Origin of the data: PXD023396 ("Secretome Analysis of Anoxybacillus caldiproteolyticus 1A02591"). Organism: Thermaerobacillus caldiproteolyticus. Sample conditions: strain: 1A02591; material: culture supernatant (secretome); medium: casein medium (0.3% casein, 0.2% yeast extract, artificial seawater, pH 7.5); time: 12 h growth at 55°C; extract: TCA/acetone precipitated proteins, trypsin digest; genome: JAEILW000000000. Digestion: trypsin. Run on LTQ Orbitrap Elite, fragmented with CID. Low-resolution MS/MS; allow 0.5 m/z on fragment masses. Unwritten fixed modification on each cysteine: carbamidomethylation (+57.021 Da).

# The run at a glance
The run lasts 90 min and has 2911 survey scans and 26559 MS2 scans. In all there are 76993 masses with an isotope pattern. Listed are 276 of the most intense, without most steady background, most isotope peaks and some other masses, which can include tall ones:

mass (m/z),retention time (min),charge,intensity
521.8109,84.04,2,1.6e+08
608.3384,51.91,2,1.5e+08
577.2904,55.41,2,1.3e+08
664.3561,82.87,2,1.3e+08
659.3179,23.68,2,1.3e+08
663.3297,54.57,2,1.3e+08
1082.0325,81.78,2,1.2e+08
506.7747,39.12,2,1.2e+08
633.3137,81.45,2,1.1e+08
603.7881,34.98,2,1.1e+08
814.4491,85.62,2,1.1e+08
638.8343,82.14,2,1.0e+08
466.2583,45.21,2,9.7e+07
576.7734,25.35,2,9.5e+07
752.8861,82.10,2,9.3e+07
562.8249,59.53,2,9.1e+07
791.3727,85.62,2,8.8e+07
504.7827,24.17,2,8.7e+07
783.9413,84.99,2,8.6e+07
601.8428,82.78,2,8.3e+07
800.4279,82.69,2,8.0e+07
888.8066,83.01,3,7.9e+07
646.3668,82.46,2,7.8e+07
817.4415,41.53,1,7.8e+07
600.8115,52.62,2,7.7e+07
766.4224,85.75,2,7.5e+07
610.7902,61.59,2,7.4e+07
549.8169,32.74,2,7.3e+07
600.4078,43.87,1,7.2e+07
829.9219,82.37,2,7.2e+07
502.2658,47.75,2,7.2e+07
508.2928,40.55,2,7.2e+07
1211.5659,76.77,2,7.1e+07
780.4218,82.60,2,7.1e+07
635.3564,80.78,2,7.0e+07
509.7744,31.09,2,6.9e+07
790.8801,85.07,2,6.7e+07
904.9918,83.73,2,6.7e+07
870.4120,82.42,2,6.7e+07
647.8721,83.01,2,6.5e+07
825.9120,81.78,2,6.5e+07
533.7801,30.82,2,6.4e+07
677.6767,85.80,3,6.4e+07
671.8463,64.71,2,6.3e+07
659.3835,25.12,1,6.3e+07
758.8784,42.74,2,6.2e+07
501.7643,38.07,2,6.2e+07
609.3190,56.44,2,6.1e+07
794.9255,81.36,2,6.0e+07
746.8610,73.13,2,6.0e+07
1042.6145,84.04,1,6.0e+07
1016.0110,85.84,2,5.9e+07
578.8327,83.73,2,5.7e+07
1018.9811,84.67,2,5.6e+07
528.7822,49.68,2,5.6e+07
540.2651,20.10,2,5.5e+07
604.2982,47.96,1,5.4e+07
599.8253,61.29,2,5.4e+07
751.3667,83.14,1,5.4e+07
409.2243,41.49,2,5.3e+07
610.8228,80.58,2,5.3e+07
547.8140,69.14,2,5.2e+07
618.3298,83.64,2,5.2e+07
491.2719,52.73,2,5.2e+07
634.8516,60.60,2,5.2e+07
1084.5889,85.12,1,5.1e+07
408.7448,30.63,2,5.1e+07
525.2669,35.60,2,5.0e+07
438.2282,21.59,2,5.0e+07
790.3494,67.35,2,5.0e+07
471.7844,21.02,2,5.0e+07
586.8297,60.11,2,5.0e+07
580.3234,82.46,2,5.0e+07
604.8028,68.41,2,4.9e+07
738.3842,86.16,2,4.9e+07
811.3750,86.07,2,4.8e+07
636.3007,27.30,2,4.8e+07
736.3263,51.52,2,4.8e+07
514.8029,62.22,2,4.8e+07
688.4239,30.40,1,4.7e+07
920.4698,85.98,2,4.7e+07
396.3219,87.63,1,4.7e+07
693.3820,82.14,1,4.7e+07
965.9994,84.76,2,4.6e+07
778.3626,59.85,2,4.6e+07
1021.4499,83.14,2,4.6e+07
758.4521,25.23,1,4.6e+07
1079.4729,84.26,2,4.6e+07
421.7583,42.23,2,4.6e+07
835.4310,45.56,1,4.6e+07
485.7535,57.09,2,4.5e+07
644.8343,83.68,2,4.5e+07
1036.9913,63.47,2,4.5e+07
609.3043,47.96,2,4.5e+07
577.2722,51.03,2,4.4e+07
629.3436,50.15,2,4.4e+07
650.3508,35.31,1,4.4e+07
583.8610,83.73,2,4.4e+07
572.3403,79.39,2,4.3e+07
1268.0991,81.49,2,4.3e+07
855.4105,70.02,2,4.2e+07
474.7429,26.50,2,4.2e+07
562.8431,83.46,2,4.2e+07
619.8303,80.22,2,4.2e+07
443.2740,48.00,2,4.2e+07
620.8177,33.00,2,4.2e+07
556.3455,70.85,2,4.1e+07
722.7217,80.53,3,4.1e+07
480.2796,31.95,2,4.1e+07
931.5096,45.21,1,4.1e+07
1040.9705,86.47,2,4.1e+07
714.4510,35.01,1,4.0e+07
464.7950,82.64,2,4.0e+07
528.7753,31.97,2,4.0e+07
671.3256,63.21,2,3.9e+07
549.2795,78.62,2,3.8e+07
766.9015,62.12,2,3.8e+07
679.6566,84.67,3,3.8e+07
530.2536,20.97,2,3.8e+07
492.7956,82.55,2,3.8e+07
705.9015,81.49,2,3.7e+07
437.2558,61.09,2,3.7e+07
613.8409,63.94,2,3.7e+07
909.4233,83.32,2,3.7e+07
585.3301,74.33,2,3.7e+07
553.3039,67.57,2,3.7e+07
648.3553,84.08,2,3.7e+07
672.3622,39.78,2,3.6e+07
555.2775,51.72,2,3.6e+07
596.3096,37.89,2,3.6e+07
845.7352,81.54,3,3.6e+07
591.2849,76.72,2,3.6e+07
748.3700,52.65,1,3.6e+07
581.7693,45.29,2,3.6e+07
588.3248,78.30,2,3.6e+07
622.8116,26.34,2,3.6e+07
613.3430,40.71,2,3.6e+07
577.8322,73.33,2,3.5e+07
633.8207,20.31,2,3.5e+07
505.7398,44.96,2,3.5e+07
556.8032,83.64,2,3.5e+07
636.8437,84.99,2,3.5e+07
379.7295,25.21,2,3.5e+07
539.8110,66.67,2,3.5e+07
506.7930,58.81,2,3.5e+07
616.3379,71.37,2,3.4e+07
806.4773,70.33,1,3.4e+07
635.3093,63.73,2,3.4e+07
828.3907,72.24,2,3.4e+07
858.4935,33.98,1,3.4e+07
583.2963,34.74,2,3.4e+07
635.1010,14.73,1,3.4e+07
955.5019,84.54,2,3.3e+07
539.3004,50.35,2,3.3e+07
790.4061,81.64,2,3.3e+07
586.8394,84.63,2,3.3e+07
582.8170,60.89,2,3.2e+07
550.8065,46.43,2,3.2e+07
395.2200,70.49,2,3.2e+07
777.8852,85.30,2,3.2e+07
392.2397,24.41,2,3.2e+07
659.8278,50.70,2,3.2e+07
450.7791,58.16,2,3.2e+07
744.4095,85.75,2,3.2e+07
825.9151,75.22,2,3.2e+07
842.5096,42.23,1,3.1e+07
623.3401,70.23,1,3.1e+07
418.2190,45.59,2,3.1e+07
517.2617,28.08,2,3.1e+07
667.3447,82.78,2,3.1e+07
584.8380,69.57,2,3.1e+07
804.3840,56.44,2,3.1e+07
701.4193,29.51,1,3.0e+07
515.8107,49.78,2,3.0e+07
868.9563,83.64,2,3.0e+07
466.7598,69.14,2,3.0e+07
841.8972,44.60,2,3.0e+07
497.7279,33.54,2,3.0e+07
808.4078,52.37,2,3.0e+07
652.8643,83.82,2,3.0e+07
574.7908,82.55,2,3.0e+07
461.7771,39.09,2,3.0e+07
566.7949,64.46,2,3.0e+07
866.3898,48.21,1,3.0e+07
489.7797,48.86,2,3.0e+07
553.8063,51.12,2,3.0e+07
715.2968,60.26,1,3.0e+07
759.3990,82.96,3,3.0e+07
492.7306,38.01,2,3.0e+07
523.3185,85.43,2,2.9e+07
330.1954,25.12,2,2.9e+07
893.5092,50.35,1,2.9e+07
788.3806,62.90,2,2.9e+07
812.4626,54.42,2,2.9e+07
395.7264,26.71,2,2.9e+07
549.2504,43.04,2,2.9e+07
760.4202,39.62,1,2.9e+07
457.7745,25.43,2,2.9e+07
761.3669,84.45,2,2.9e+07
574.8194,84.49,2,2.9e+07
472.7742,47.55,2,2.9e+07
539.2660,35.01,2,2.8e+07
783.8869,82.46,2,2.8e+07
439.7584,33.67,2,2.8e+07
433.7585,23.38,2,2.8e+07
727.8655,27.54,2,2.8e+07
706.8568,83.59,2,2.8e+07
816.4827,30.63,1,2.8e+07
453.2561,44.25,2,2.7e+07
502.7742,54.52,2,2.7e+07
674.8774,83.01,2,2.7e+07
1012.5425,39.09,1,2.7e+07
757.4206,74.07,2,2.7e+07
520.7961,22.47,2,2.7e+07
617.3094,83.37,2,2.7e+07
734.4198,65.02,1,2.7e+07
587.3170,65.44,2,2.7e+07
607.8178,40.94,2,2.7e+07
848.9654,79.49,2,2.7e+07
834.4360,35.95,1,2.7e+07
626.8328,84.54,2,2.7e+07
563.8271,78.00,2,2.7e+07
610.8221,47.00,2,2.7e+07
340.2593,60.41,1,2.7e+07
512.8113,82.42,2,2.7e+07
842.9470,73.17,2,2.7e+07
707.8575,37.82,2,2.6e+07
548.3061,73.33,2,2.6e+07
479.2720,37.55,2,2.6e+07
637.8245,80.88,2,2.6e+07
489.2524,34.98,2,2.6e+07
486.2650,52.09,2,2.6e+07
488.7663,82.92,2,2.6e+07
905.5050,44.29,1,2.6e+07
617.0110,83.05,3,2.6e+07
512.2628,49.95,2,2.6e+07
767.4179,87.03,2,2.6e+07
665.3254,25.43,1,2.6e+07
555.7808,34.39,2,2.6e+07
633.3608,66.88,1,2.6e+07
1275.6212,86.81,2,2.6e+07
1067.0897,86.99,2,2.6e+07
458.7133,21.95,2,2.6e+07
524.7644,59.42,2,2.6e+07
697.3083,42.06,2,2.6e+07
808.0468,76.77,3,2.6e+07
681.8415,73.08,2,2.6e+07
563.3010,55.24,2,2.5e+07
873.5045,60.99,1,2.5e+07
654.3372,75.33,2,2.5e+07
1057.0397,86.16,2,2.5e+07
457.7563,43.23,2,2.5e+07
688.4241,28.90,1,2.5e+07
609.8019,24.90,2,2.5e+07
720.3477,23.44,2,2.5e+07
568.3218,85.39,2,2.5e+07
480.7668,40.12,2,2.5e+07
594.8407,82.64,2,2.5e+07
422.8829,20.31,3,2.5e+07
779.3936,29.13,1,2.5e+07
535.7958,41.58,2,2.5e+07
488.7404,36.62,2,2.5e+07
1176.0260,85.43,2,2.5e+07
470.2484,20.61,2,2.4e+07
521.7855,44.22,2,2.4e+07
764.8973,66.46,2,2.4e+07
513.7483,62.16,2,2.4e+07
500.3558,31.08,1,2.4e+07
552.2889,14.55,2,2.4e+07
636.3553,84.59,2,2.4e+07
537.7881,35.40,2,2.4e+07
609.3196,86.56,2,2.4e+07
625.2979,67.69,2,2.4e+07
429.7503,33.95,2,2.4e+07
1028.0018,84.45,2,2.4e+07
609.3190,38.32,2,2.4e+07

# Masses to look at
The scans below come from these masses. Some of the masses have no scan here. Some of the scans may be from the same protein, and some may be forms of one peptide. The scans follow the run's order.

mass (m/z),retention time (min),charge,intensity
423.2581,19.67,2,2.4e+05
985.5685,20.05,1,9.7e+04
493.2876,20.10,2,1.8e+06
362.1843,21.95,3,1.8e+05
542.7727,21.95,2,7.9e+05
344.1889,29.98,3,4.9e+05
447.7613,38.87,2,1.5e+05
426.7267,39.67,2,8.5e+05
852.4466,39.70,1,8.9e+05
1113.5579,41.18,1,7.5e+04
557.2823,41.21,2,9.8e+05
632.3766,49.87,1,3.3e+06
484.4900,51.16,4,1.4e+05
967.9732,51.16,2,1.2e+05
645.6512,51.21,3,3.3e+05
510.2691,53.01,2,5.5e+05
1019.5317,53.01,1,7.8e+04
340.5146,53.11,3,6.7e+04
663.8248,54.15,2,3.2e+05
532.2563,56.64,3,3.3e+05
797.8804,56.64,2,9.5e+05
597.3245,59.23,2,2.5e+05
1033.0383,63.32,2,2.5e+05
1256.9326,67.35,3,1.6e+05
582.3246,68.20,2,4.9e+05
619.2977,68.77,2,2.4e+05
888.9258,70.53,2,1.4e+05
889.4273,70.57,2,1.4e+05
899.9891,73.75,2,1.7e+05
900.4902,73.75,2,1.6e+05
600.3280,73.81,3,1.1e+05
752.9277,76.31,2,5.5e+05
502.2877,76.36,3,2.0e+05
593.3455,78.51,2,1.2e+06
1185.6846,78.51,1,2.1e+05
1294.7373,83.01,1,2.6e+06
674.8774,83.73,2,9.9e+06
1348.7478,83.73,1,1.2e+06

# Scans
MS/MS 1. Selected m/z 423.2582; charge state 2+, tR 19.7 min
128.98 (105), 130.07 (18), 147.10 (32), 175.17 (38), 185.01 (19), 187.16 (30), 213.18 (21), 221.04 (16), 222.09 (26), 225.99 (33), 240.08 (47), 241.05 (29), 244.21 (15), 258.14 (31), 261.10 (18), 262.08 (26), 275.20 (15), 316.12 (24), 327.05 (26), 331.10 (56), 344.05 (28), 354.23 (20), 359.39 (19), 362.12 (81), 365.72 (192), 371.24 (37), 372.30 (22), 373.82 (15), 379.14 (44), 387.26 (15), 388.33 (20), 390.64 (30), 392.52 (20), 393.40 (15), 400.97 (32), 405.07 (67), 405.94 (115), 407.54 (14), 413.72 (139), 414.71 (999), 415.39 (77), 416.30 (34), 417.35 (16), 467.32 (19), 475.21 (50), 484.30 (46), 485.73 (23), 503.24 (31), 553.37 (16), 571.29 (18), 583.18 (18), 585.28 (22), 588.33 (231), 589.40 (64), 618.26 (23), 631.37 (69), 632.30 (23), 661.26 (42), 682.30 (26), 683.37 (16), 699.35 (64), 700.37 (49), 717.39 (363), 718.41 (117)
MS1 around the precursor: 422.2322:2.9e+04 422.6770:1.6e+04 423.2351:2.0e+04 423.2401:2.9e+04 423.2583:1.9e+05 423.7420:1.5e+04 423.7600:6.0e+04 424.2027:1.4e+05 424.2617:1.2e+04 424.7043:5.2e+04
Peak annotations: 128.98: y1-H2O | 147.10: y1 | 240.08: b2-H2O | 258.14: b2 | 261.10: y2 | 354.23: b3-NH3 | 362.12: y3 | 371.24: b3 | 414.71: p-H2O++ | 475.21: y4 | 484.30: b4 | 585.28: b5 | 588.33: y5 | 589.40: y5 M+1 | 682.30: b6-NH3 | 717.39: y6 | 718.41: y6 M+1
Best hit: KELITNK
Probability: 99%
Source protein: Uracil-DNA glycosylase (ung, A0A7V9Z5H4, Thermaerobacillus caldiproteolyticus)

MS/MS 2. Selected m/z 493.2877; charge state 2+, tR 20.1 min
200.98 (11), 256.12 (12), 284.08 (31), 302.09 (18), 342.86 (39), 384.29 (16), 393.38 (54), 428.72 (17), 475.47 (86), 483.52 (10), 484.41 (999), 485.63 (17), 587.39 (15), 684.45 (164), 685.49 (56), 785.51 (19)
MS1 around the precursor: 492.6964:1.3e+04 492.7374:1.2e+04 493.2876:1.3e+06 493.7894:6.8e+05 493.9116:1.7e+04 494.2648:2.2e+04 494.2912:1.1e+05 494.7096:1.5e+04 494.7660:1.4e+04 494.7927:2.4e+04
Peak annotations: 284.08: b3-H2O | 302.09: b3 | 342.86: y7++ | 393.38: y8++ | 484.41: p-H2O++ | 684.45: y7 | 685.49: y7 M+1
Best hit: EATPGGVVKK
Probability: 90%
Source protein: Large ribosomal subunit protein uL14 (rplN, A0A7V9Z9W2, Thermaerobacillus caldiproteolyticus)

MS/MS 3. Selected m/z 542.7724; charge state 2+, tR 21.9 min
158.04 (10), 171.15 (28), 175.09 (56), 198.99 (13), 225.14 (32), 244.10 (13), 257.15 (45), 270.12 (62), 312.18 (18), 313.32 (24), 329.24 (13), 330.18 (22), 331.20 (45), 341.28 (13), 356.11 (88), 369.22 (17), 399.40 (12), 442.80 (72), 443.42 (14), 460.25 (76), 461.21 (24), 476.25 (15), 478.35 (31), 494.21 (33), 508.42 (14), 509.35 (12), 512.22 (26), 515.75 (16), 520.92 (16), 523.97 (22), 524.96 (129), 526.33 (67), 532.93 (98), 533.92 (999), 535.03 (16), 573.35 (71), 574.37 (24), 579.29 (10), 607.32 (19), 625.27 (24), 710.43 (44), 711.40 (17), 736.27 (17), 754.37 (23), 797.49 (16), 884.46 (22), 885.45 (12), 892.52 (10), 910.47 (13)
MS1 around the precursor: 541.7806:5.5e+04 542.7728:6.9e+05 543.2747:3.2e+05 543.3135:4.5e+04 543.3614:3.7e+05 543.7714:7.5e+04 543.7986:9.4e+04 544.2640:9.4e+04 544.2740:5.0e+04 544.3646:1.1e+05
Peak annotations: 175.09: y1 | 257.15: y2-NH3 | 270.12: b3-H2O | 331.20: y3 | 356.11: y6++ | 442.80: y8++ | 460.25: y4 | 461.21: y4 M+1 | 478.35: y9++ | 494.21: b5-H2O | 512.22: b5 | 533.92: p-H2O++ | 573.35: y5 | 574.37: y5 M+1 | 625.27: b6 | 710.43: y6 | 711.40: y6 M+1 | 754.37: b7 | 884.46: y8 | 885.45: y8 M+1 | 910.47: b9
Best hit: EASSHIEGVR
Probability: 99%
Source protein: Germination protease (gpr, A0A7V9Z3U1, Thermaerobacillus caldiproteolyticus)

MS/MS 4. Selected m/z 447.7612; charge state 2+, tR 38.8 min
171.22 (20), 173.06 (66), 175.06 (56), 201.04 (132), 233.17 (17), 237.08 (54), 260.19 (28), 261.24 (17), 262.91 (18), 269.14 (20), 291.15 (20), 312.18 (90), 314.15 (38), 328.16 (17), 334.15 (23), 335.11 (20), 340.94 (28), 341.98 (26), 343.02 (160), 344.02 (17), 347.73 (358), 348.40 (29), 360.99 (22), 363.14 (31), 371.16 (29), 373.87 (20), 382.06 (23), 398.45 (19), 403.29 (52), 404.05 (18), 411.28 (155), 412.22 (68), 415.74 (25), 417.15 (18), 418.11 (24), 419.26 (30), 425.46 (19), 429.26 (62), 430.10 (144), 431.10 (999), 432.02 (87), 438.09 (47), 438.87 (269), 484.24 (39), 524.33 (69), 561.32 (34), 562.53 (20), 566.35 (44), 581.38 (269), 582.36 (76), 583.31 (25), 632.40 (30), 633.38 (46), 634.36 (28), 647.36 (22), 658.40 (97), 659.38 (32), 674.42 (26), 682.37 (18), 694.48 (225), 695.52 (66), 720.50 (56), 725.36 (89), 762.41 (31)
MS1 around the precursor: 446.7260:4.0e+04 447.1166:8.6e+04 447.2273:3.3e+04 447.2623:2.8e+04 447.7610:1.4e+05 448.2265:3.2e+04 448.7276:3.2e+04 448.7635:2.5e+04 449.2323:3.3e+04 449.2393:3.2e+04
Peak annotations: 173.06: a2 | 175.06: y1 | 201.04: b2 | 312.18: y2 | 314.15: b3 | 347.73: y6++ | 371.16: b4 | 411.28: y3 | 438.87: p-H2O++ | 484.24: b5 | 524.33: y4 | 581.38: y5 | 582.36: y5 M+1 | 694.48: y6 | 695.52: y6 M+1 | 720.50: b7
Best hit: AELGLVHR
Probability: 99%
Source protein: Threonine--tRNA ligase (HNR31_001850, A0A7V9Z6P7, Thermaerobacillus caldiproteolyticus)

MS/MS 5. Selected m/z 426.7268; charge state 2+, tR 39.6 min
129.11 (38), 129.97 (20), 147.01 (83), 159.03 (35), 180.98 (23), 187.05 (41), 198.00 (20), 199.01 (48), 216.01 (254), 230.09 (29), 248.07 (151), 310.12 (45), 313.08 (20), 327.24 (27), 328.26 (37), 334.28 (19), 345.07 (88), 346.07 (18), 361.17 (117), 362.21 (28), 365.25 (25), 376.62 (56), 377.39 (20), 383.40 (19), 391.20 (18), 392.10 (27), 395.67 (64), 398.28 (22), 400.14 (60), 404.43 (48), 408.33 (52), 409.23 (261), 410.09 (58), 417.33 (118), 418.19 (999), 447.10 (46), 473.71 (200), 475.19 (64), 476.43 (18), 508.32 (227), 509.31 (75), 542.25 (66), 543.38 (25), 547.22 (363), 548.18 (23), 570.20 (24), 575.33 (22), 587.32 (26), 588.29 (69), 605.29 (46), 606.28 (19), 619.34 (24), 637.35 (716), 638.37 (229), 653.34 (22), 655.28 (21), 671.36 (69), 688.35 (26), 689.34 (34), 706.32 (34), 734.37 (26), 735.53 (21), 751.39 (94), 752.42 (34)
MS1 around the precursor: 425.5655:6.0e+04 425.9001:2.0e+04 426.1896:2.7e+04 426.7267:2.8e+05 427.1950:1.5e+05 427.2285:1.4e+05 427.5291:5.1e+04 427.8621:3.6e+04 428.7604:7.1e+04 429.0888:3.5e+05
Peak annotations: 129.11: y1-H2O | 147.01: y1 | 198.00: b2-H2O | 199.01: b2-NH3 | 216.01: b2 | 230.09: y2-H2O | 248.07: y2 | 345.07: b3 | 361.17: y3 | 362.21: y3 M+1 | 475.19: b4-NH3 | 508.32: y4 | 509.31: y4 M+1 | 588.29: b5-NH3 | 605.29: b5 | 606.28: b5 M+1 | 619.34: y5-H2O | 637.35: y5 | 638.37: y5 M+1 | 688.35: b6-H2O | 689.34: b6-NH3 | 706.32: b6 | 734.37: y6-NH3 | 751.39: y6 | 752.42: y6 M+1
Best hit: TNEFLTK
Probability: 99%
Source protein: Uracil-DNA glycosylase (ung, A0A7V9Z5H4, Thermaerobacillus caldiproteolyticus)

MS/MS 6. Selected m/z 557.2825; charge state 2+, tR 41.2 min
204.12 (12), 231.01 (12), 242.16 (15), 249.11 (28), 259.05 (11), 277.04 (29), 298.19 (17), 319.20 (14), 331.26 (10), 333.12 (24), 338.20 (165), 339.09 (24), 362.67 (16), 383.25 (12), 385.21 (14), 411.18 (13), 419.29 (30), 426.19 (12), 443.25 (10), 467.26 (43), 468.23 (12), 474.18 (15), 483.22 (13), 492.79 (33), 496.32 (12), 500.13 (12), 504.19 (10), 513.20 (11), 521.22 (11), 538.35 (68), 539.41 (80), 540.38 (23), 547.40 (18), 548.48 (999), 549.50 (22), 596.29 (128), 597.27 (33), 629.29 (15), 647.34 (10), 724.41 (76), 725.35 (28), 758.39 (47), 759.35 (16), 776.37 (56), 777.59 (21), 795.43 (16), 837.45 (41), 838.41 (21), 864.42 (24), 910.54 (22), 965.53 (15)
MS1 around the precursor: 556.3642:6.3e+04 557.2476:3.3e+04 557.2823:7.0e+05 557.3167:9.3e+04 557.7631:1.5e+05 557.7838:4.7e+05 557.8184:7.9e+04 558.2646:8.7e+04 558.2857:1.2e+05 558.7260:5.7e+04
Peak annotations: 249.11: a2 | 277.04: b2 | 338.20: y2 | 419.29: y6++ | 467.26: y3 | 468.23: y3 M+1 | 492.79: y7++ | 548.48: p-H2O++ | 596.29: y4 | 597.27: y4 M+1 | 724.41: y5 | 725.35: y5 M+1 | 758.39: b6-H2O | 776.37: b6 | 837.45: y6 | 838.41: y6 M+1
Best hit: EFLKEEYR
Probability: 90%
Source protein: Uracil-DNA glycosylase (ung, A0A7V9Z5H4, Thermaerobacillus caldiproteolyticus)

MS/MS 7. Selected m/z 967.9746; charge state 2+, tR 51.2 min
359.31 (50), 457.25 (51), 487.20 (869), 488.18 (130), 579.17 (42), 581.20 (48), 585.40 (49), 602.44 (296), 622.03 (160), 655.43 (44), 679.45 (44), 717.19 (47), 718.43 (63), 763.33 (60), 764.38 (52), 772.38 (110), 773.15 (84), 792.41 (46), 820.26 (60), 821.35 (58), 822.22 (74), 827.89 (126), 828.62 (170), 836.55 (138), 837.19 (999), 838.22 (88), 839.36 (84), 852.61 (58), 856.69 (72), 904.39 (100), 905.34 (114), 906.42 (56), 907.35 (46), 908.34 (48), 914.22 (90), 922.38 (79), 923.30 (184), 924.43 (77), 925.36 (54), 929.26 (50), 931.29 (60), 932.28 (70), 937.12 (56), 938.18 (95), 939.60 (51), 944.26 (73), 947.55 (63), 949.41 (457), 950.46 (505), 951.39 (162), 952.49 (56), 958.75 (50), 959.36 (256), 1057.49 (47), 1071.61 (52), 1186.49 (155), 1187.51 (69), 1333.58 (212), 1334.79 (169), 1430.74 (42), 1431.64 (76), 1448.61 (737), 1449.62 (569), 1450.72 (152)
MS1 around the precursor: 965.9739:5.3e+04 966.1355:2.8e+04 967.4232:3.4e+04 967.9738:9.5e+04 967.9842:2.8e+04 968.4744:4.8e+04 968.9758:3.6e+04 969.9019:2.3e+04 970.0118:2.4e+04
Peak annotations: 359.31: y3 | 487.20: y4 | 585.40: y5-NH3 | 602.44: y5 | 717.19: y6 | 772.38: y13++ | 827.89: y14-H2O++ | 836.55: b7 | 837.19: y14++ | 931.29: b8-H2O | 932.28: b8-NH3 | 949.41: b8 | 1333.58: b11 | 1430.74: b12-H2O | 1431.64: b12-NH3 | 1448.61: b12 | 1449.62: b12 M+1
Best hit: FDENACVIIRDDKSPR
Probability: 99%
Source protein: Large ribosomal subunit protein uL14 (rplN, A0A7V9Z9W2, Thermaerobacillus caldiproteolyticus)

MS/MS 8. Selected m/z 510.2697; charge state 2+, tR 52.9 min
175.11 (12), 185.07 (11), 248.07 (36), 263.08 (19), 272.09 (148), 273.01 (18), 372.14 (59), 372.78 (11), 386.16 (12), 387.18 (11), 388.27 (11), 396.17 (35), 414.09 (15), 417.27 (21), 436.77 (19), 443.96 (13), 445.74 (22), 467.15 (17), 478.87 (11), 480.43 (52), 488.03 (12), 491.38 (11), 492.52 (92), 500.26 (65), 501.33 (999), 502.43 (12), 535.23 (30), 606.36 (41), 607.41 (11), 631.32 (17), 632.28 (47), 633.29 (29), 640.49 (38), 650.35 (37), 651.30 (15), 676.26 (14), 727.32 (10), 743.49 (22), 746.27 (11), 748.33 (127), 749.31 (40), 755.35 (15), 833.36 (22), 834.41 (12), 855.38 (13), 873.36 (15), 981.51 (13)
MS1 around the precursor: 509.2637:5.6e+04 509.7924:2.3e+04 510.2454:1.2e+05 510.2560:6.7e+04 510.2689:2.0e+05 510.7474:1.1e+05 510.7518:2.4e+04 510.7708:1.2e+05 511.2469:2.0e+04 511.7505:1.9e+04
Peak annotations: 372.14: y6++ | 396.17: b3-H2O | 445.74: y7++ | 501.33: p-H2O++ | 535.23: y4 | 606.36: y5 | 607.41: y5 M+1 | 632.28: b5 | 743.49: y6
Best hit: EFHAFLQK
Probability: 98%
Source protein: Germination protease (gpr, A0A7V9Z3U1, Thermaerobacillus caldiproteolyticus)

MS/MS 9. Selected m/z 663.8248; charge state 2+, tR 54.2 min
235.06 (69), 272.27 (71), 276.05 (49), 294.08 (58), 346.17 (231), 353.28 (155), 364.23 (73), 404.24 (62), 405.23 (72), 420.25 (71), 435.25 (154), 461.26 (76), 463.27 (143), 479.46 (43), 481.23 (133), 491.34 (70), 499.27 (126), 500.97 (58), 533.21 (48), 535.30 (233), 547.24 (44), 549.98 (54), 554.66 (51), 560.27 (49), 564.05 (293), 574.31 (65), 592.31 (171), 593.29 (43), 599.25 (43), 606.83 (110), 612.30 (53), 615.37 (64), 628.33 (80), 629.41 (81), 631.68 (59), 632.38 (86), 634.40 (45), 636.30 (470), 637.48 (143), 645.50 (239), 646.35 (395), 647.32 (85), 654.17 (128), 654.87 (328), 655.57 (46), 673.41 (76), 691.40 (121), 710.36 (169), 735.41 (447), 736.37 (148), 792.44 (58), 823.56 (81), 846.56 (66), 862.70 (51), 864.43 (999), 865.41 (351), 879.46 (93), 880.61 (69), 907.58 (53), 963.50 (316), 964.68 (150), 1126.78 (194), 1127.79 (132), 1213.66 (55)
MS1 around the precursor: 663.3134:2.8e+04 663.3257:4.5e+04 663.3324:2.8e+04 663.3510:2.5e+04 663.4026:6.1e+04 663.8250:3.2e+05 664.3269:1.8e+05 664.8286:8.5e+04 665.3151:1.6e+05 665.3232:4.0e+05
Peak annotations: 346.17: b3-H2O | 364.23: b3 | 420.25: y4 | 435.25: a4 | 463.27: b4 | 535.30: y5 | 564.05: y10++ | 574.31: b5-H2O | 592.31: b5 | 593.29: b5 M+1 | 636.30: y6 | 637.48: y6 M+1 | 654.87: p-H2O++ | 673.41: b6-H2O | 691.40: b6 | 735.41: y7 | 736.37: y7 M+1 | 792.44: b7 | 846.56: y8-H2O | 864.43: y8 | 865.41: y8 M+1 | 879.46: a8 | 907.58: b8 | 963.50: y9 | 964.68: y9 M+1 | 1213.66: y11
Best hit: LSYVEVTDEGSK
Probability: 99%
Source protein: Germination protease (gpr, A0A7V9Z3U1, Thermaerobacillus caldiproteolyticus)

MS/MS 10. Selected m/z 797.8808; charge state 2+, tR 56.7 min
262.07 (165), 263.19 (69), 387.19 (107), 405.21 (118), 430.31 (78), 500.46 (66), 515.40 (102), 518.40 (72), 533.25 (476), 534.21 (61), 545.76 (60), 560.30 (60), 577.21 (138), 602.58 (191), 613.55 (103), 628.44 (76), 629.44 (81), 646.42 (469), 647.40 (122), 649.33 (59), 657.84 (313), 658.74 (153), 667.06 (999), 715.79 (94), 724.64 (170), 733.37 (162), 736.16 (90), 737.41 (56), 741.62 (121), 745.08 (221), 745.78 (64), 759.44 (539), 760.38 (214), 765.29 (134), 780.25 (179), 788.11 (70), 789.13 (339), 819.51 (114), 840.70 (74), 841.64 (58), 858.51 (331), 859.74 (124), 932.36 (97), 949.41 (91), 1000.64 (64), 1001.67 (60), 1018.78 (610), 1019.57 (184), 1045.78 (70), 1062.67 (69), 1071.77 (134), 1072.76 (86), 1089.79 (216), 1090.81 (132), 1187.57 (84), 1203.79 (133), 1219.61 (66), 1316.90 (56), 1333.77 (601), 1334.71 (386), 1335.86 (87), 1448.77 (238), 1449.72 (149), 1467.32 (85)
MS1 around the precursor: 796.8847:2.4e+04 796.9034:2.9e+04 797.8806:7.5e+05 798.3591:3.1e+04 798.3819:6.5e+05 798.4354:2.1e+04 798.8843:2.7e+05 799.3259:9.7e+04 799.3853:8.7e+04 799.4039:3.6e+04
Against scan 7, this peptide measures about 340.19 Da lighter. Shared peaks include that scan's b8, b11 and b12. Shifted by that mass, divided by the ion's charge: that scan's y5 to 262.07 (y2 here), y13++ to 602.58 (y10++ here), y14++ to 667.06 (y11++ here).
Peak annotations: 262.07: y2 | 515.40: y4-H2O | 533.25: y4 | 534.21: y4 M+1 | 560.30: b5-NH3 | 577.21: b5 | 602.58: y10++ | 628.44: y5-H2O | 629.44: y5-NH3 | 646.42: y5 | 647.40: y5 M+1 | 667.06: y11++ | 724.64: y12++ | 737.41: b6 | 759.44: y6 | 760.38: y6 M+1 | 789.13: p-H2O++ | 840.70: y7-H2O | 858.51: y7 | 932.36: b8-NH3 | 949.41: b8 | 1000.64: y8-H2O | 1018.78: y8 | 1062.67: b9 | 1089.79: y9 | 1090.81: y9 M+1 | 1203.79: y10 | 1333.77: b11 | 1334.71: b11 M+1 | 1448.77: b12 | 1449.72: b12 M+1
Best hit: FDENACVIIRDDK
Probability: 99%
Source protein: Large ribosomal subunit protein uL14 (rplN, A0A7V9Z9W2, Thermaerobacillus caldiproteolyticus)

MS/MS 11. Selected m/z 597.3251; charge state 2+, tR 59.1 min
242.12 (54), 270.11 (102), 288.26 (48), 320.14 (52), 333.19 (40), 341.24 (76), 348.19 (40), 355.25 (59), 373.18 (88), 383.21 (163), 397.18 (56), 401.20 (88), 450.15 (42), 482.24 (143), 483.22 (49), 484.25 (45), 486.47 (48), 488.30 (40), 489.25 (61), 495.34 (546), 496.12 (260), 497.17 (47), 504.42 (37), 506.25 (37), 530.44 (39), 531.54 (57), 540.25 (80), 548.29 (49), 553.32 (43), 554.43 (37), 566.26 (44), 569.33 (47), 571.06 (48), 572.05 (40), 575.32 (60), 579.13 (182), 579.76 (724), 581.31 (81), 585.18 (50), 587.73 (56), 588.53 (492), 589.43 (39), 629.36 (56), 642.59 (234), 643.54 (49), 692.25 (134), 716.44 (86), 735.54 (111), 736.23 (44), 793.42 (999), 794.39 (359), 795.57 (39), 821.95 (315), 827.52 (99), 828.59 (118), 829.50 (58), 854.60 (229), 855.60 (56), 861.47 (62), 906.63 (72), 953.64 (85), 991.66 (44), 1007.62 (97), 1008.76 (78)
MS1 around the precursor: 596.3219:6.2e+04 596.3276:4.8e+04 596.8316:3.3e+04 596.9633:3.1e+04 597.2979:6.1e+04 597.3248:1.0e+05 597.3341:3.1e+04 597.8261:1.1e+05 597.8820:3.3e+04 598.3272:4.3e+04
Peak annotations: 270.11: b3-H2O | 288.26: b3 | 333.19: y3 | 373.18: a4 | 383.21: b4-H2O | 401.20: b4 | 495.34: y9-H2O++ | 581.31: b6-H2O | 588.53: p-H2O++ | 793.42: y7 | 794.39: y7 M+1 | 861.47: b8 | 906.63: y8 | 1007.62: y9 | 1008.76: y9 M+1
Best hit: VSTLPTVYGEK
Probability: 98%
Source protein: Type IV pilus assembly protein PilB (HNR31_000420, A0A7W0BX58, Thermaerobacillus caldiproteolyticus)

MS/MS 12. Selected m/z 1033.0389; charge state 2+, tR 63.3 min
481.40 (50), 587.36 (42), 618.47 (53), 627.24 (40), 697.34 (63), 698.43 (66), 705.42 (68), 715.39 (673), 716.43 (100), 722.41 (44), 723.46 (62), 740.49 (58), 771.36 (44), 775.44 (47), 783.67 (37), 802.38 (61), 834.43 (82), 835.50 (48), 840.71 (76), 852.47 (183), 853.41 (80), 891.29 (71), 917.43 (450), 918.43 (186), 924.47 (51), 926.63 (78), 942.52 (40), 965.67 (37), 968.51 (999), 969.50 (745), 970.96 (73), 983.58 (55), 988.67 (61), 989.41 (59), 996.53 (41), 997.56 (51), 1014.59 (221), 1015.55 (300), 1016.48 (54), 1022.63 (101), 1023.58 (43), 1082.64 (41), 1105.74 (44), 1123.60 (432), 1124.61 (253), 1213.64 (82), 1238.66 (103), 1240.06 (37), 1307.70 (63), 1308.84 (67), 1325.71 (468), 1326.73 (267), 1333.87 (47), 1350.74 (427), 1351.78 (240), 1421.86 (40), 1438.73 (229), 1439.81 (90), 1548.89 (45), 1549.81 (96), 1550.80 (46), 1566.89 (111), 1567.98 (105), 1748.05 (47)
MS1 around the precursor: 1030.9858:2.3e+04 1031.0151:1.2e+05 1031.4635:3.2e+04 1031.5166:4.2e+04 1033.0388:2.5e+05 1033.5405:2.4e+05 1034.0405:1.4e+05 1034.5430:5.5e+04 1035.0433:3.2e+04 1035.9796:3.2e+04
Peak annotations: 481.40: b5-H2O | 618.47: y7 | 627.24: b6 | 697.34: y8-H2O | 698.43: y8-NH3 | 715.39: y8 | 716.43: y8 M+1 | 722.41: b7-H2O | 723.46: b7-NH3 | 740.49: b7 | 834.43: y9-H2O | 840.71: y17++ | 852.47: y9 | 853.41: y9 M+1 | 924.47: b9-H2O | 926.63: y19++ | 942.52: b9 | 965.67: y10 | 983.58: y20++ | 1015.55: a10 | 1022.63: y11 | 1023.58: y11 M+1 | 1082.64: b11-H2O | 1105.74: y12-H2O | 1123.60: y12 | 1124.61: y12 M+1 | 1213.64: b12 | 1238.66: y13 | 1307.70: y14-H2O | 1325.71: y14 | 1326.73: y14 M+1 | 1350.74: b13 | 1351.78: b13 M+1 | 1438.73: y15 | 1439.81: y15 M+1 | 1548.89: y16-H2O | 1549.81: y16-NH3 | 1550.80: y16-NH3 M+1 | 1566.89: y16 | 1567.98: y16 M+1 | 1748.05: b18
Best hit: VNATIQISDTGIHPGSGVGNK
Probability: 99%
Source protein: Germination protease (gpr, A0A7V9Z3U1, Thermaerobacillus caldiproteolyticus)

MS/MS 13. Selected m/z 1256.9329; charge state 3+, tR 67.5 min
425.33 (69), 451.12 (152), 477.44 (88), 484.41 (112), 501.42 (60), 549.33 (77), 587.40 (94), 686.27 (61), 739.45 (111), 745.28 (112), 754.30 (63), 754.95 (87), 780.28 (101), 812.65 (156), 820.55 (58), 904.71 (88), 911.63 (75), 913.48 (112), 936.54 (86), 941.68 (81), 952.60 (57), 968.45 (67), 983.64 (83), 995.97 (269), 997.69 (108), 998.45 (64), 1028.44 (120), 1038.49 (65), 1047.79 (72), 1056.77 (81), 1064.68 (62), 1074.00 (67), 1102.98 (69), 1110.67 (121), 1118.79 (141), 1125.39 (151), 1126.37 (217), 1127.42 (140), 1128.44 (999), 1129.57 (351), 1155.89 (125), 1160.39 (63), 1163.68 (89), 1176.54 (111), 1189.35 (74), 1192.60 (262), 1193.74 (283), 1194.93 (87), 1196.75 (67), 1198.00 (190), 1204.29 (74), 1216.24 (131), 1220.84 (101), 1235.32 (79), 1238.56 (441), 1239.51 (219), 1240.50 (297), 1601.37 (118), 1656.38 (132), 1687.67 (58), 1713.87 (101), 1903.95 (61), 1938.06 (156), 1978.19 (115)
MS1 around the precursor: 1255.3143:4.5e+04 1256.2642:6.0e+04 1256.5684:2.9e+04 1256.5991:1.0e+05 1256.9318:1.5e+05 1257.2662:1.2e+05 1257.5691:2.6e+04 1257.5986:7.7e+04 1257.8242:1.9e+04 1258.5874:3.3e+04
Peak annotations: -
Best hit: unassigned

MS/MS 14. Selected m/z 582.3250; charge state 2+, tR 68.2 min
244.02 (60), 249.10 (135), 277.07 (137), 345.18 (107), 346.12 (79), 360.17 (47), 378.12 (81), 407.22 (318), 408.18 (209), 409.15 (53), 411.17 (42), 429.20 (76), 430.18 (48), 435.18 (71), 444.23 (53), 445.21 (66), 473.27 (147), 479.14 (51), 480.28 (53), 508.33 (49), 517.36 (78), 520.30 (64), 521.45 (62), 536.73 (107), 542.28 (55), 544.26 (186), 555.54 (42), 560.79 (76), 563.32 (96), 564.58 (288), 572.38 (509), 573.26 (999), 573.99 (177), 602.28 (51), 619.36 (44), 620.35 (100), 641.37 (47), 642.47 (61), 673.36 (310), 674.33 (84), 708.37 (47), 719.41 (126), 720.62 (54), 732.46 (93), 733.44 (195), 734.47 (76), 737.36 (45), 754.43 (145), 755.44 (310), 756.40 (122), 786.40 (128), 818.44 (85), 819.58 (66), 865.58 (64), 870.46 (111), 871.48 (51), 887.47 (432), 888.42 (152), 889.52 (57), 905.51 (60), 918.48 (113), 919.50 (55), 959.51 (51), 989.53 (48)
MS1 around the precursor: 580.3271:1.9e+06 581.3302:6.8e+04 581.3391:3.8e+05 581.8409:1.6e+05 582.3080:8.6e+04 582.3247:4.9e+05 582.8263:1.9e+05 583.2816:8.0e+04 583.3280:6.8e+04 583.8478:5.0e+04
Peak annotations: 249.10: a2 | 277.07: b2 | 345.18: y3 | 360.17: b3-H2O | 378.12: b3 | 444.23: y8++ | 473.27: y4 or b4-H2O | 544.26: y5 | 573.26: p-H2O++ | 602.28: b5-H2O | 620.35: b5 | 673.36: y6 | 674.33: y6 M+1 | 786.40: y7 | 870.46: y8-NH3 | 871.48: y8-NH3 M+1 | 887.47: y8 | 888.42: y8 M+1 | 989.53: b9
Best hit: YLTIEAQGIR
Probability: 99%
Source protein: Germination protease (gpr, A0A7V9Z3U1, Thermaerobacillus caldiproteolyticus)

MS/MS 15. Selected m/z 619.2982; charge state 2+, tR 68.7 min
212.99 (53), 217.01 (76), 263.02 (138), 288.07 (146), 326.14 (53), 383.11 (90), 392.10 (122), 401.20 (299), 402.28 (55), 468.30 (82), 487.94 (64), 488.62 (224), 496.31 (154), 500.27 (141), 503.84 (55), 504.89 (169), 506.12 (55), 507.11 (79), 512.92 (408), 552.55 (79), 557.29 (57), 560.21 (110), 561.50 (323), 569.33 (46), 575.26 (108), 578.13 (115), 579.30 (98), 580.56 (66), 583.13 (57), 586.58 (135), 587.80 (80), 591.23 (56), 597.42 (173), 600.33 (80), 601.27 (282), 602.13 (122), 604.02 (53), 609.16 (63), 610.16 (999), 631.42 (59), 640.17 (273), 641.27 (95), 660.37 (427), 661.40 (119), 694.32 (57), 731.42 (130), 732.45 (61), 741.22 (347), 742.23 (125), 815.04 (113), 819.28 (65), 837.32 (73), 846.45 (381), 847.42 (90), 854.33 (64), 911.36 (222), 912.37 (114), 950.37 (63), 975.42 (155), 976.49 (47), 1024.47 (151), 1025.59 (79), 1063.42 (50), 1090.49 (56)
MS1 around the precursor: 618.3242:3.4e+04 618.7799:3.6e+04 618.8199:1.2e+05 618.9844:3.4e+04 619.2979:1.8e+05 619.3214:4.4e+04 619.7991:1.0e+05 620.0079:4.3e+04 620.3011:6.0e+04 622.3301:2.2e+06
Peak annotations: 263.02: b2 | 288.07: y2 | 392.10: b3 | 401.20: y3 | 402.28: y3 M+1 | 500.27: y4 | 507.11: b4 | 560.21: b5-H2O | 578.13: b5 | 610.16: p-H2O++ | 660.37: y5 | 661.40: y5 M+1 | 731.42: y6 | 732.45: y6 M+1 | 819.28: b7-H2O | 837.32: b7 | 846.45: y7 | 847.42: y7 M+1 | 950.37: b8 | 975.42: y8 | 976.49: y8 M+1 | 1063.42: b9 | 1090.49: y9
Best hit: FDEN[Deamidated]ACVIIR
Probability: 98%
Source protein: Large ribosomal subunit protein uL14 (rplN, A0A7V9Z9W2, Thermaerobacillus caldiproteolyticus)

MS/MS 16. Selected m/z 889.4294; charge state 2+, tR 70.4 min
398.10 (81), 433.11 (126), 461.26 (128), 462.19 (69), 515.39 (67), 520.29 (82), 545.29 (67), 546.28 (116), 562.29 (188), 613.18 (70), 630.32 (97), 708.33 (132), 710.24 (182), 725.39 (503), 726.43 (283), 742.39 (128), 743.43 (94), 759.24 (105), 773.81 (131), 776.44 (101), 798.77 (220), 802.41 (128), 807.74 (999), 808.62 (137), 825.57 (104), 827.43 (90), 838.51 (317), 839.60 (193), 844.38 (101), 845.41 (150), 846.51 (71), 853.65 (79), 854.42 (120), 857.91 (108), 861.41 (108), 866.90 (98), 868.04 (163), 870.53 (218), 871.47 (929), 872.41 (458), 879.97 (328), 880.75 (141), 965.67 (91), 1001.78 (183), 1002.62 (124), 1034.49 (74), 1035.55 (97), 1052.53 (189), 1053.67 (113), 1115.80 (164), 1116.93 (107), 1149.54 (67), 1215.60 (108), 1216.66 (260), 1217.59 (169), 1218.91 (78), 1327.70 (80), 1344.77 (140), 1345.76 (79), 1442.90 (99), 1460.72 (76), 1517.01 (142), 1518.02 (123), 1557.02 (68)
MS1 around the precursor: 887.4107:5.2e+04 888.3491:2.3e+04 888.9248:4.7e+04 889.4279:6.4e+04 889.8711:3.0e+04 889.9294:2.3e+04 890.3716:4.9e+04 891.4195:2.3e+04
Peak annotations: 433.11: b4 | 461.26: y5 | 545.29: y6-NH3 | 562.29: y6 | 708.33: y7-NH3 | 725.39: y7 | 726.43: y7 M+1 | 759.24: b7-NH3 or y14++ | 776.44: b7 | 807.74: y15++ | 838.51: y8 | 839.60: y8 M+1 | 879.97: p-H2O++ | 1034.49: b9-H2O | 1035.55: b9-NH3 | 1052.53: b9 | 1053.67: b9 M+1 | 1215.60: b10 | 1216.66: y11 | 1217.59: y11 M+1 | 1327.70: y12-NH3 | 1344.77: y12 | 1460.72: b13
Best hit: YPGDQTNYIYTGSIGK as its M+1 isotope
Probability: 99%
Source protein: Arginine utilization protein RocB (HNR31_001179, A0A7V9Z5G7, Thermaerobacillus caldiproteolyticus)

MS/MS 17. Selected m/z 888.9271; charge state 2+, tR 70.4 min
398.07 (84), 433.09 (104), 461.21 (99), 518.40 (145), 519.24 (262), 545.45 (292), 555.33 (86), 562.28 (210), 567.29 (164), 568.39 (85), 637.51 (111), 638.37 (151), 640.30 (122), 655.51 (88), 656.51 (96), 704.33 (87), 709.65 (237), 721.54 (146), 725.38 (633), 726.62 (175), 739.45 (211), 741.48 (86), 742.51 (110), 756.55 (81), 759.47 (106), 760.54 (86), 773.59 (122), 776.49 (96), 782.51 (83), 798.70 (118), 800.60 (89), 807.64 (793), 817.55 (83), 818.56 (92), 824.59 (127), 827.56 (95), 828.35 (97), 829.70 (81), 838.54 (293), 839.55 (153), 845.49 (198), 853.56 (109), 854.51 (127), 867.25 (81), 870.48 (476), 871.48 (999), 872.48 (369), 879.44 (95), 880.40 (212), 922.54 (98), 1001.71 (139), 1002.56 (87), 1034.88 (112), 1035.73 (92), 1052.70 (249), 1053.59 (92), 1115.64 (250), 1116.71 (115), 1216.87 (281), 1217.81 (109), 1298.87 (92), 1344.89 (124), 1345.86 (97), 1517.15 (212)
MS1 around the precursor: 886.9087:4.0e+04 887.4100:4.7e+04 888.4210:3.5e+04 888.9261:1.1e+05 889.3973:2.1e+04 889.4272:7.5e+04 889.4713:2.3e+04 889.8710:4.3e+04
Peak annotations: 433.09: b4 | 461.21: y5 | 545.45: y6-NH3 | 562.28: y6 | 725.38: y7 | 759.47: b7-NH3 | 776.49: b7 | 807.64: y15++ | 838.54: y8 | 839.55: y8 M+1 | 922.54: b8-NH3 | 1001.71: y9 | 1002.56: y9 M+1 | 1052.70: b9 | 1053.59: b9 M+1 | 1115.64: y10 | 1116.71: y10 M+1 | 1216.87: y11 | 1217.81: y11 M+1 | 1344.89: y12 | 1345.86: y12 M+1
Best hit: YPGDQTNYIYTGSIGK
Probability: 99%
Source protein: Arginine utilization protein RocB (HNR31_001179, A0A7V9Z5G7, Thermaerobacillus caldiproteolyticus)

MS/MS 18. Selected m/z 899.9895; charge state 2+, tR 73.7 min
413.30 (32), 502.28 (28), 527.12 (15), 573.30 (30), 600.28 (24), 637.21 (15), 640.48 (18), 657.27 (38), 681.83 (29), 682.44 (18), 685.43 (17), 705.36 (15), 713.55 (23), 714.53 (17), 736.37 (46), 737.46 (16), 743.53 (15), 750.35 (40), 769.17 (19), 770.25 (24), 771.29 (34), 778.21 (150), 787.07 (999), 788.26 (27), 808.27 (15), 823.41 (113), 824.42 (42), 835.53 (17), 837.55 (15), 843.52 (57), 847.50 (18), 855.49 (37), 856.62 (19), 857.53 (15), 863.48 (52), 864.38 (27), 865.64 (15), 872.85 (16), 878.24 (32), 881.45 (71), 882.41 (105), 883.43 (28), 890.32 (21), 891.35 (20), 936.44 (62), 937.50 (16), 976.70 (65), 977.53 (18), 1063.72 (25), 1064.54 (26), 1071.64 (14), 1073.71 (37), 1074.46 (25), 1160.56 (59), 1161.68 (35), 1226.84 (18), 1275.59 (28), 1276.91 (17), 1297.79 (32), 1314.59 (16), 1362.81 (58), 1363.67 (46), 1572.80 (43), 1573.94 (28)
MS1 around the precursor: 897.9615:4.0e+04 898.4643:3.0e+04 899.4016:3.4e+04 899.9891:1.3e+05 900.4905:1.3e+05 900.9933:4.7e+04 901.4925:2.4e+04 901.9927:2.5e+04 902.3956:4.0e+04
Peak annotations: 502.28: y4 | 573.30: y5 | 681.83: y12++ | 736.37: y6 | 737.46: y6 M+1 | 778.21: y14-H2O++ | 787.07: y14++ | 823.41: y7 | 824.42: y7 M+1 | 843.52: y15++ | 863.48: b8 | 864.38: b8 M+1 | 936.44: y8 | 937.50: y8 M+1 | 1063.72: b10 | 1073.71: y9 | 1160.56: y10 | 1161.68: y10 M+1 | 1275.59: y11 | 1297.79: b12 | 1362.81: y12 | 1363.67: y12 M+1 | 1572.80: y14 | 1573.94: y14 M+1
Best hit: ILPISDSHLSYANQIK
Probability: 99%
Source protein: Threonine--tRNA ligase (HNR31_001850, A0A7V9Z6P7, Thermaerobacillus caldiproteolyticus)

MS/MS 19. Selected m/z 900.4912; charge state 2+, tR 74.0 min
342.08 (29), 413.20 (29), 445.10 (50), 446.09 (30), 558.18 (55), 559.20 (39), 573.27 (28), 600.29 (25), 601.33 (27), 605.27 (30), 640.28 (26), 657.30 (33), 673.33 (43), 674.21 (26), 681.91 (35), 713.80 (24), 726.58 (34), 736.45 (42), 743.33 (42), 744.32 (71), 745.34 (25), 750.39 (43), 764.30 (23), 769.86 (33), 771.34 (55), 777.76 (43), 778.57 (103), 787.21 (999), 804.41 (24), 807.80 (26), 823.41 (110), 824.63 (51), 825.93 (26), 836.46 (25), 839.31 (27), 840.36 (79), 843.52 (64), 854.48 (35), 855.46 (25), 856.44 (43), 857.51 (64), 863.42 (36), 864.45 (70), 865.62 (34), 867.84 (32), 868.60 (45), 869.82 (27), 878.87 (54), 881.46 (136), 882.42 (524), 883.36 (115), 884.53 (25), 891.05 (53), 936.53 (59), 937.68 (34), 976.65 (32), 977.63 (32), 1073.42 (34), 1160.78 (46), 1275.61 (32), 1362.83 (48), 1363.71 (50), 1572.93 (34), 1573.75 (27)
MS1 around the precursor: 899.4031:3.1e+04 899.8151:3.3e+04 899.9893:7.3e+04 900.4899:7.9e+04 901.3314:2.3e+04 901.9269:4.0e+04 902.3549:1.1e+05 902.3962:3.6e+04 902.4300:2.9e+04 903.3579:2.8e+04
Peak annotations: 573.27: y5 | 726.58: b7 | 736.45: y6 | 787.21: y14++ | 823.41: y7 | 843.52: y15++ | 863.42: b8 | 936.53: y8 | 937.68: y8 M+1 | 976.65: b9 | 1160.78: y10 | 1275.61: y11 | 1362.83: y12 | 1363.71: y12 M+1 | 1572.93: y14 | 1573.75: y14 M+1
Best hit: ILPISDSHLSYANQIK as its M+1 isotope
Probability: 99%
Source protein: Threonine--tRNA ligase (HNR31_001850, A0A7V9Z6P7, Thermaerobacillus caldiproteolyticus)

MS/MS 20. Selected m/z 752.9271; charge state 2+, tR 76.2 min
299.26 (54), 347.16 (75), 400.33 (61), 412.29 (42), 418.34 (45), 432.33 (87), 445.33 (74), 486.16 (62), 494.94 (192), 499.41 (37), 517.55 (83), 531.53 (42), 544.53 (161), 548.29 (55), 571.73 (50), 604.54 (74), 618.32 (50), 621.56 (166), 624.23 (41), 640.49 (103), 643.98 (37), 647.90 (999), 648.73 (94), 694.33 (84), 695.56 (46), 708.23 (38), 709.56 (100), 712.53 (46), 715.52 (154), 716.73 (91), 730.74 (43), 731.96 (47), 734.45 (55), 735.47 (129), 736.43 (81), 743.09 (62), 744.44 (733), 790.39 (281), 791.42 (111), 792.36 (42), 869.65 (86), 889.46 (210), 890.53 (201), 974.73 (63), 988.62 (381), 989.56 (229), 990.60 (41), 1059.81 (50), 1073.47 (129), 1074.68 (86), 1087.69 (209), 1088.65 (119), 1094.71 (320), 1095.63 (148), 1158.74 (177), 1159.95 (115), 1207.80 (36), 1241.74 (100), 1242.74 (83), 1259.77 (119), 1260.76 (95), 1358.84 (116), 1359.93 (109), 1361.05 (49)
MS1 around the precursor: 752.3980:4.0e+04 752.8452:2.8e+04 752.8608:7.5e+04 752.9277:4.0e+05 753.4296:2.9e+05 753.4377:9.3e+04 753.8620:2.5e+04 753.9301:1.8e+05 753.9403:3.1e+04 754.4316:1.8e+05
Peak annotations: 347.16: y3 | 400.33: y4-H2O | 418.34: y4 | 445.33: b8++ | 494.94: b9++ | 499.41: y5-H2O | 517.55: y5 | 544.53: b10++ | 618.32: b5 | 715.52: y7 | 790.39: b7 | 791.42: b7 M+1 | 869.65: y9-H2O | 889.46: b8 | 988.62: b9 | 989.56: b9 M+1 | 1087.69: b10 | 1088.65: b10 M+1 | 1158.74: b11 | 1241.74: b12-H2O | 1259.77: b12 | 1260.76: b12 M+1 | 1358.84: b13 | 1359.93: b13 M+1
Best hit: RYANIGDVVVATVK
Probability: 99%
Source protein: Large ribosomal subunit protein uL14 (rplN, A0A7V9Z9W2, Thermaerobacillus caldiproteolyticus)

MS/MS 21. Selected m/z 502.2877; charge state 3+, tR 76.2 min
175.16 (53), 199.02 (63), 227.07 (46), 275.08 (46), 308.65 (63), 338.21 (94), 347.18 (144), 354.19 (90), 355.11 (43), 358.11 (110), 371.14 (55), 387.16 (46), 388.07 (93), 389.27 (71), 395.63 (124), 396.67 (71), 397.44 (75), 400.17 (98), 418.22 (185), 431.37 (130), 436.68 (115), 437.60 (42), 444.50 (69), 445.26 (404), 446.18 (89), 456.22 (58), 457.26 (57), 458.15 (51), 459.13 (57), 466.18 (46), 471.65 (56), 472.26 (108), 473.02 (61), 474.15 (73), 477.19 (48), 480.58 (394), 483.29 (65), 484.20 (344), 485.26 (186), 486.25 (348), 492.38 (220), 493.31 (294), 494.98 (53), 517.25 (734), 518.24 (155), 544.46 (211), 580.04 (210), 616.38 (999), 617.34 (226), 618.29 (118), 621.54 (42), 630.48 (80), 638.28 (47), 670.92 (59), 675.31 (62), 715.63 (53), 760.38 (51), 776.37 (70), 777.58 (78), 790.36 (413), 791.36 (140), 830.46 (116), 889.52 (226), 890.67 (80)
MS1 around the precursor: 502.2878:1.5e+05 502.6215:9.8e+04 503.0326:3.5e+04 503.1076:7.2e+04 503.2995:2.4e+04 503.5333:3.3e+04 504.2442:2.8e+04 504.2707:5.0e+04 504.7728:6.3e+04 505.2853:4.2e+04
The same neutral mass as scan 20, in a different charge state and at about the same time. Shared peaks include that scan's b7, b8, b8++, b9++, b10++, y3, y4 and y5.
Peak annotations: 308.65: y6++ | 338.21: b6++ | 347.18: y3 | 358.11: y7++ | 395.63: b7++ | 400.17: y4-H2O | 418.22: y4 | 436.68: b8-NH3++ or b8-H2O++ | 445.26: b8++ | 477.19: a4 | 486.25: b9-H2O++ or b9-NH3++ | 494.98: b9++ | 517.25: y5 | 518.24: y5 M+1 | 544.46: b10++ | 580.04: b11++ | 616.38: y6 | 617.34: y6 M+1 | 630.48: b12++ | 675.31: b6 | 790.36: b7 | 791.36: b7 M+1 | 830.46: y8 | 889.52: b8 | 890.67: b8 M+1
Best hit: RYANIGDVVVATVK
Probability: 99%
Source protein: Large ribosomal subunit protein uL14 (rplN, A0A7V9Z9W2, Thermaerobacillus caldiproteolyticus)

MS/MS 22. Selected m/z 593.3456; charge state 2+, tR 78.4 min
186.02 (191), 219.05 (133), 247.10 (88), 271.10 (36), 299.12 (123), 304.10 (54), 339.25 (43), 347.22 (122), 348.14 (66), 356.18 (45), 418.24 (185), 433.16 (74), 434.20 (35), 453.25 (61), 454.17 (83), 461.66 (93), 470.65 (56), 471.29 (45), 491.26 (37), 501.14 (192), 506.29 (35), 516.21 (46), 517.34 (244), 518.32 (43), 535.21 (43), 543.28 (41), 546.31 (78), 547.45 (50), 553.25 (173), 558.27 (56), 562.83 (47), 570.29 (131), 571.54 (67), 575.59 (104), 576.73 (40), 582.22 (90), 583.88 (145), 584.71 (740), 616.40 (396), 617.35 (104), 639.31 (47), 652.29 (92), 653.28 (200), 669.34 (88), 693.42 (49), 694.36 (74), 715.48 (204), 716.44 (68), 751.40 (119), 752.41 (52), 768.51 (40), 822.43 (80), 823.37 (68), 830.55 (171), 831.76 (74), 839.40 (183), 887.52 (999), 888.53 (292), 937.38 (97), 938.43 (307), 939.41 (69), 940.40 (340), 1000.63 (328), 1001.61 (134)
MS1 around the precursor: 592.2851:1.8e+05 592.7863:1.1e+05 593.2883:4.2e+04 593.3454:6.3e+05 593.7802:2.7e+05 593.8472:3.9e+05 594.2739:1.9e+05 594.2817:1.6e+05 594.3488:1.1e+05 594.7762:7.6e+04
Compared with scan 20, the neutral mass is about 319.16 Da lighter. Shared peaks include scan 20's y3, y4, y5 and y7. Moved by the same mass: scan 20's b5 to 299.12 (b3 here), b7 to 471.29 (b5 here), b8 to 570.29 (b6 here), b9 to 669.34 (b7 here), b10 to 768.51 (b8 here).
Peak annotations: 186.02: b2 | 271.10: a3 | 299.12: b3 | 339.25: b4-NH3 | 347.22: y3 | 356.18: b4 | 418.24: y4 | 453.25: b5-H2O | 454.17: b5-NH3 | 471.29: b5 | 517.34: y5 | 518.32: y5 M+1 | 553.25: b6-NH3 | 570.29: b6 | 584.71: p-H2O++ | 616.40: y6 | 617.35: y6 M+1 | 652.29: b7-NH3 | 669.34: b7 | 715.48: y7 | 716.44: y7 M+1 | 751.40: b8-NH3 | 752.41: b8-NH3 M+1 | 768.51: b8 | 822.43: b9-NH3 | 830.55: y8 | 839.40: b9 | 887.52: y9 | 888.53: y9 M+1 | 940.40: b10 | 1000.63: y10 | 1001.61: y10 M+1
Best hit: ANIGDVVVATVK
Probability: 99%
Source protein: Large ribosomal subunit protein uL14 (rplN, A0A7V9Z9W2, Thermaerobacillus caldiproteolyticus)

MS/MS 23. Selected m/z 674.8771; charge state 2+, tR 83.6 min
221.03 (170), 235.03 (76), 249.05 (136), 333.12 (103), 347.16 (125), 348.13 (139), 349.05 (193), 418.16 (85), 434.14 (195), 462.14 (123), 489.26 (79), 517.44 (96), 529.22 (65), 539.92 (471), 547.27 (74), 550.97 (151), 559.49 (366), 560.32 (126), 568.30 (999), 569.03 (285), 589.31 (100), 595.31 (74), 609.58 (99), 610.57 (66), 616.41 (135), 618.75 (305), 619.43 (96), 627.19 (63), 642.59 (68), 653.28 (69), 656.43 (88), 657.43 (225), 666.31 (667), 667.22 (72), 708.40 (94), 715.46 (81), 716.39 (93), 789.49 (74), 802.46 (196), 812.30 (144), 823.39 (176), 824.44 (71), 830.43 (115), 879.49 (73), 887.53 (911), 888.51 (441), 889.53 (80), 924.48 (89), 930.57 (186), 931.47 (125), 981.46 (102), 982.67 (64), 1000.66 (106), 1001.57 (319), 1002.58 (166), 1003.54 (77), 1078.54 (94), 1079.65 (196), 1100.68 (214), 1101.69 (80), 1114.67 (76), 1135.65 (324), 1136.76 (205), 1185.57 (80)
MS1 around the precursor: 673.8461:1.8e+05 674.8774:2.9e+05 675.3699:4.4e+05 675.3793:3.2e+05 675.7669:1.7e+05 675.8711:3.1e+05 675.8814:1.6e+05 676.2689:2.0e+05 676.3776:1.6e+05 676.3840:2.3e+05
Relative to scan 20, this peptide measures about 156.10 Da lighter. Shared peaks include that scan's y3, y4, y5 and y7. Moved by the same mass: that scan's b5 to 462.14 (b4 here).
Peak annotations: 235.03: b2 | 347.16: y3 | 349.05: b3 | 418.16: y4 | 434.14: a4 | 462.14: b4 | 517.44: y5 | 616.41: y6 | 666.31: p-H2O++ | 715.46: y7 | 716.39: b7-NH3 | 830.43: y8 | 887.53: y9 | 888.51: y9 M+1 | 1000.66: y10 | 1114.67: y11 | 1185.57: y12 or b12-NH3
Best hit: YANIGDVVVATVK
Probability: 99%
Source protein: Large ribosomal subunit protein uL14 (rplN, A0A7V9Z9W2, Thermaerobacillus caldiproteolyticus)

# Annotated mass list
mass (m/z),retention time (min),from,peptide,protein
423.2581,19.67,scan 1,KELITNK,ung
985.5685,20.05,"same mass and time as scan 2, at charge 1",EATPGGVVKK,rplN
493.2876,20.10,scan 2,EATPGGVVKK,rplN
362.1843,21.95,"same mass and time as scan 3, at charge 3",EASSHIEGVR,gpr
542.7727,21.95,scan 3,EASSHIEGVR,gpr
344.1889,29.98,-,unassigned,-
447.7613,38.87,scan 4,AELGLVHR,Threonine--tRNA ligase (A0A7V9Z6P7)
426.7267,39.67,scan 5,TNEFLTK,ung
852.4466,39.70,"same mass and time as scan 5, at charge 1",TNEFLTK,ung
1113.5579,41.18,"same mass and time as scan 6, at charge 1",EFLKEEYR,ung
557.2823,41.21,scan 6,EFLKEEYR,ung
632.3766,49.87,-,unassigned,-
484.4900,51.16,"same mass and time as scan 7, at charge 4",FDENACVIIRDDKSPR,rplN
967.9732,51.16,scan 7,FDENACVIIRDDKSPR,rplN
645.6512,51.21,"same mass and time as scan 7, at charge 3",FDENACVIIRDDKSPR,rplN
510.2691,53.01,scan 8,EFHAFLQK,gpr
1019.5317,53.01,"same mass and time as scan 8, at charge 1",EFHAFLQK,gpr
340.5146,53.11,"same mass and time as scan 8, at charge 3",EFHAFLQK,gpr
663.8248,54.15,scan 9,LSYVEVTDEGSK,gpr
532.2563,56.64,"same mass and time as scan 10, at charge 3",FDENACVIIRDDK,rplN
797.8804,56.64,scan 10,FDENACVIIRDDK,rplN
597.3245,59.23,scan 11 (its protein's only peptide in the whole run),VSTLPTVYGEK,Type IV pilus assembly protein PilB (A0A7W0BX58) (rests on one peptide)
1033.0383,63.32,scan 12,VNATIQISDTGIHPGSGVGNK,gpr
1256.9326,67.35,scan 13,unassigned,-
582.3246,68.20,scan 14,YLTIEAQGIR,gpr
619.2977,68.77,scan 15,FDEN[Deamidated]ACVIIR,rplN
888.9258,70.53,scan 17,YPGDQTNYIYTGSIGK,Arginine utilization protein RocB (A0A7V9Z5G7)
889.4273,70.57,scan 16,YPGDQTNYIYTGSIGK as its M+1 isotope,Arginine utilization protein RocB (A0A7V9Z5G7)
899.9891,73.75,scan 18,ILPISDSHLSYANQIK,Threonine--tRNA ligase (A0A7V9Z6P7)
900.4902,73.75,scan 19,ILPISDSHLSYANQIK as its M+1 isotope,Threonine--tRNA ligase (A0A7V9Z6P7)
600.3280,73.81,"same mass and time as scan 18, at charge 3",ILPISDSHLSYANQIK,Threonine--tRNA ligase (A0A7V9Z6P7)
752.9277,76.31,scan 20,RYANIGDVVVATVK,rplN
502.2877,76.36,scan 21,RYANIGDVVVATVK,rplN
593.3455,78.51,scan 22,ANIGDVVVATVK,rplN
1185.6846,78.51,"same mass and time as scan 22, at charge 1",ANIGDVVVATVK,rplN
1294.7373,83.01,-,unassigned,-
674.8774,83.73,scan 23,YANIGDVVVATVK,rplN
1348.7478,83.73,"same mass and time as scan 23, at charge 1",YANIGDVVVATVK,rplN

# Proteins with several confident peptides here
- Scans 1, 5 and 6: 3 peptides of Uracil-DNA glycosylase (ung, A0A7V9Z5H4, Thermaerobacillus caldiproteolyticus). These scans cover residues 26-33, 171-177 and 205-211 of its 224 residues.
- Scans 2, 7, 10, 15, 20, 21, 22 and 23: 7 peptides of Large ribosomal subunit protein uL14 (rplN, A0A7V9Z9W2, Thermaerobacillus caldiproteolyticus). These scans cover residues 31-54 and 79-94 of its 122 residues.
- Scans 3, 8, 9, 12 and 14: 5 peptides of Germination protease (gpr, A0A7V9Z3U1, Thermaerobacillus caldiproteolyticus). These scans cover residues 34-43, 54-65, 74-83, 100-107 and 205-225 of its 372 residues.
- Scans 4, 18 and 19: 2 peptides of Threonine--tRNA ligase (HNR31_001850, A0A7V9Z6P7, Thermaerobacillus caldiproteolyticus). These scans cover residues 124-131 and 311-326 of its 402 residues.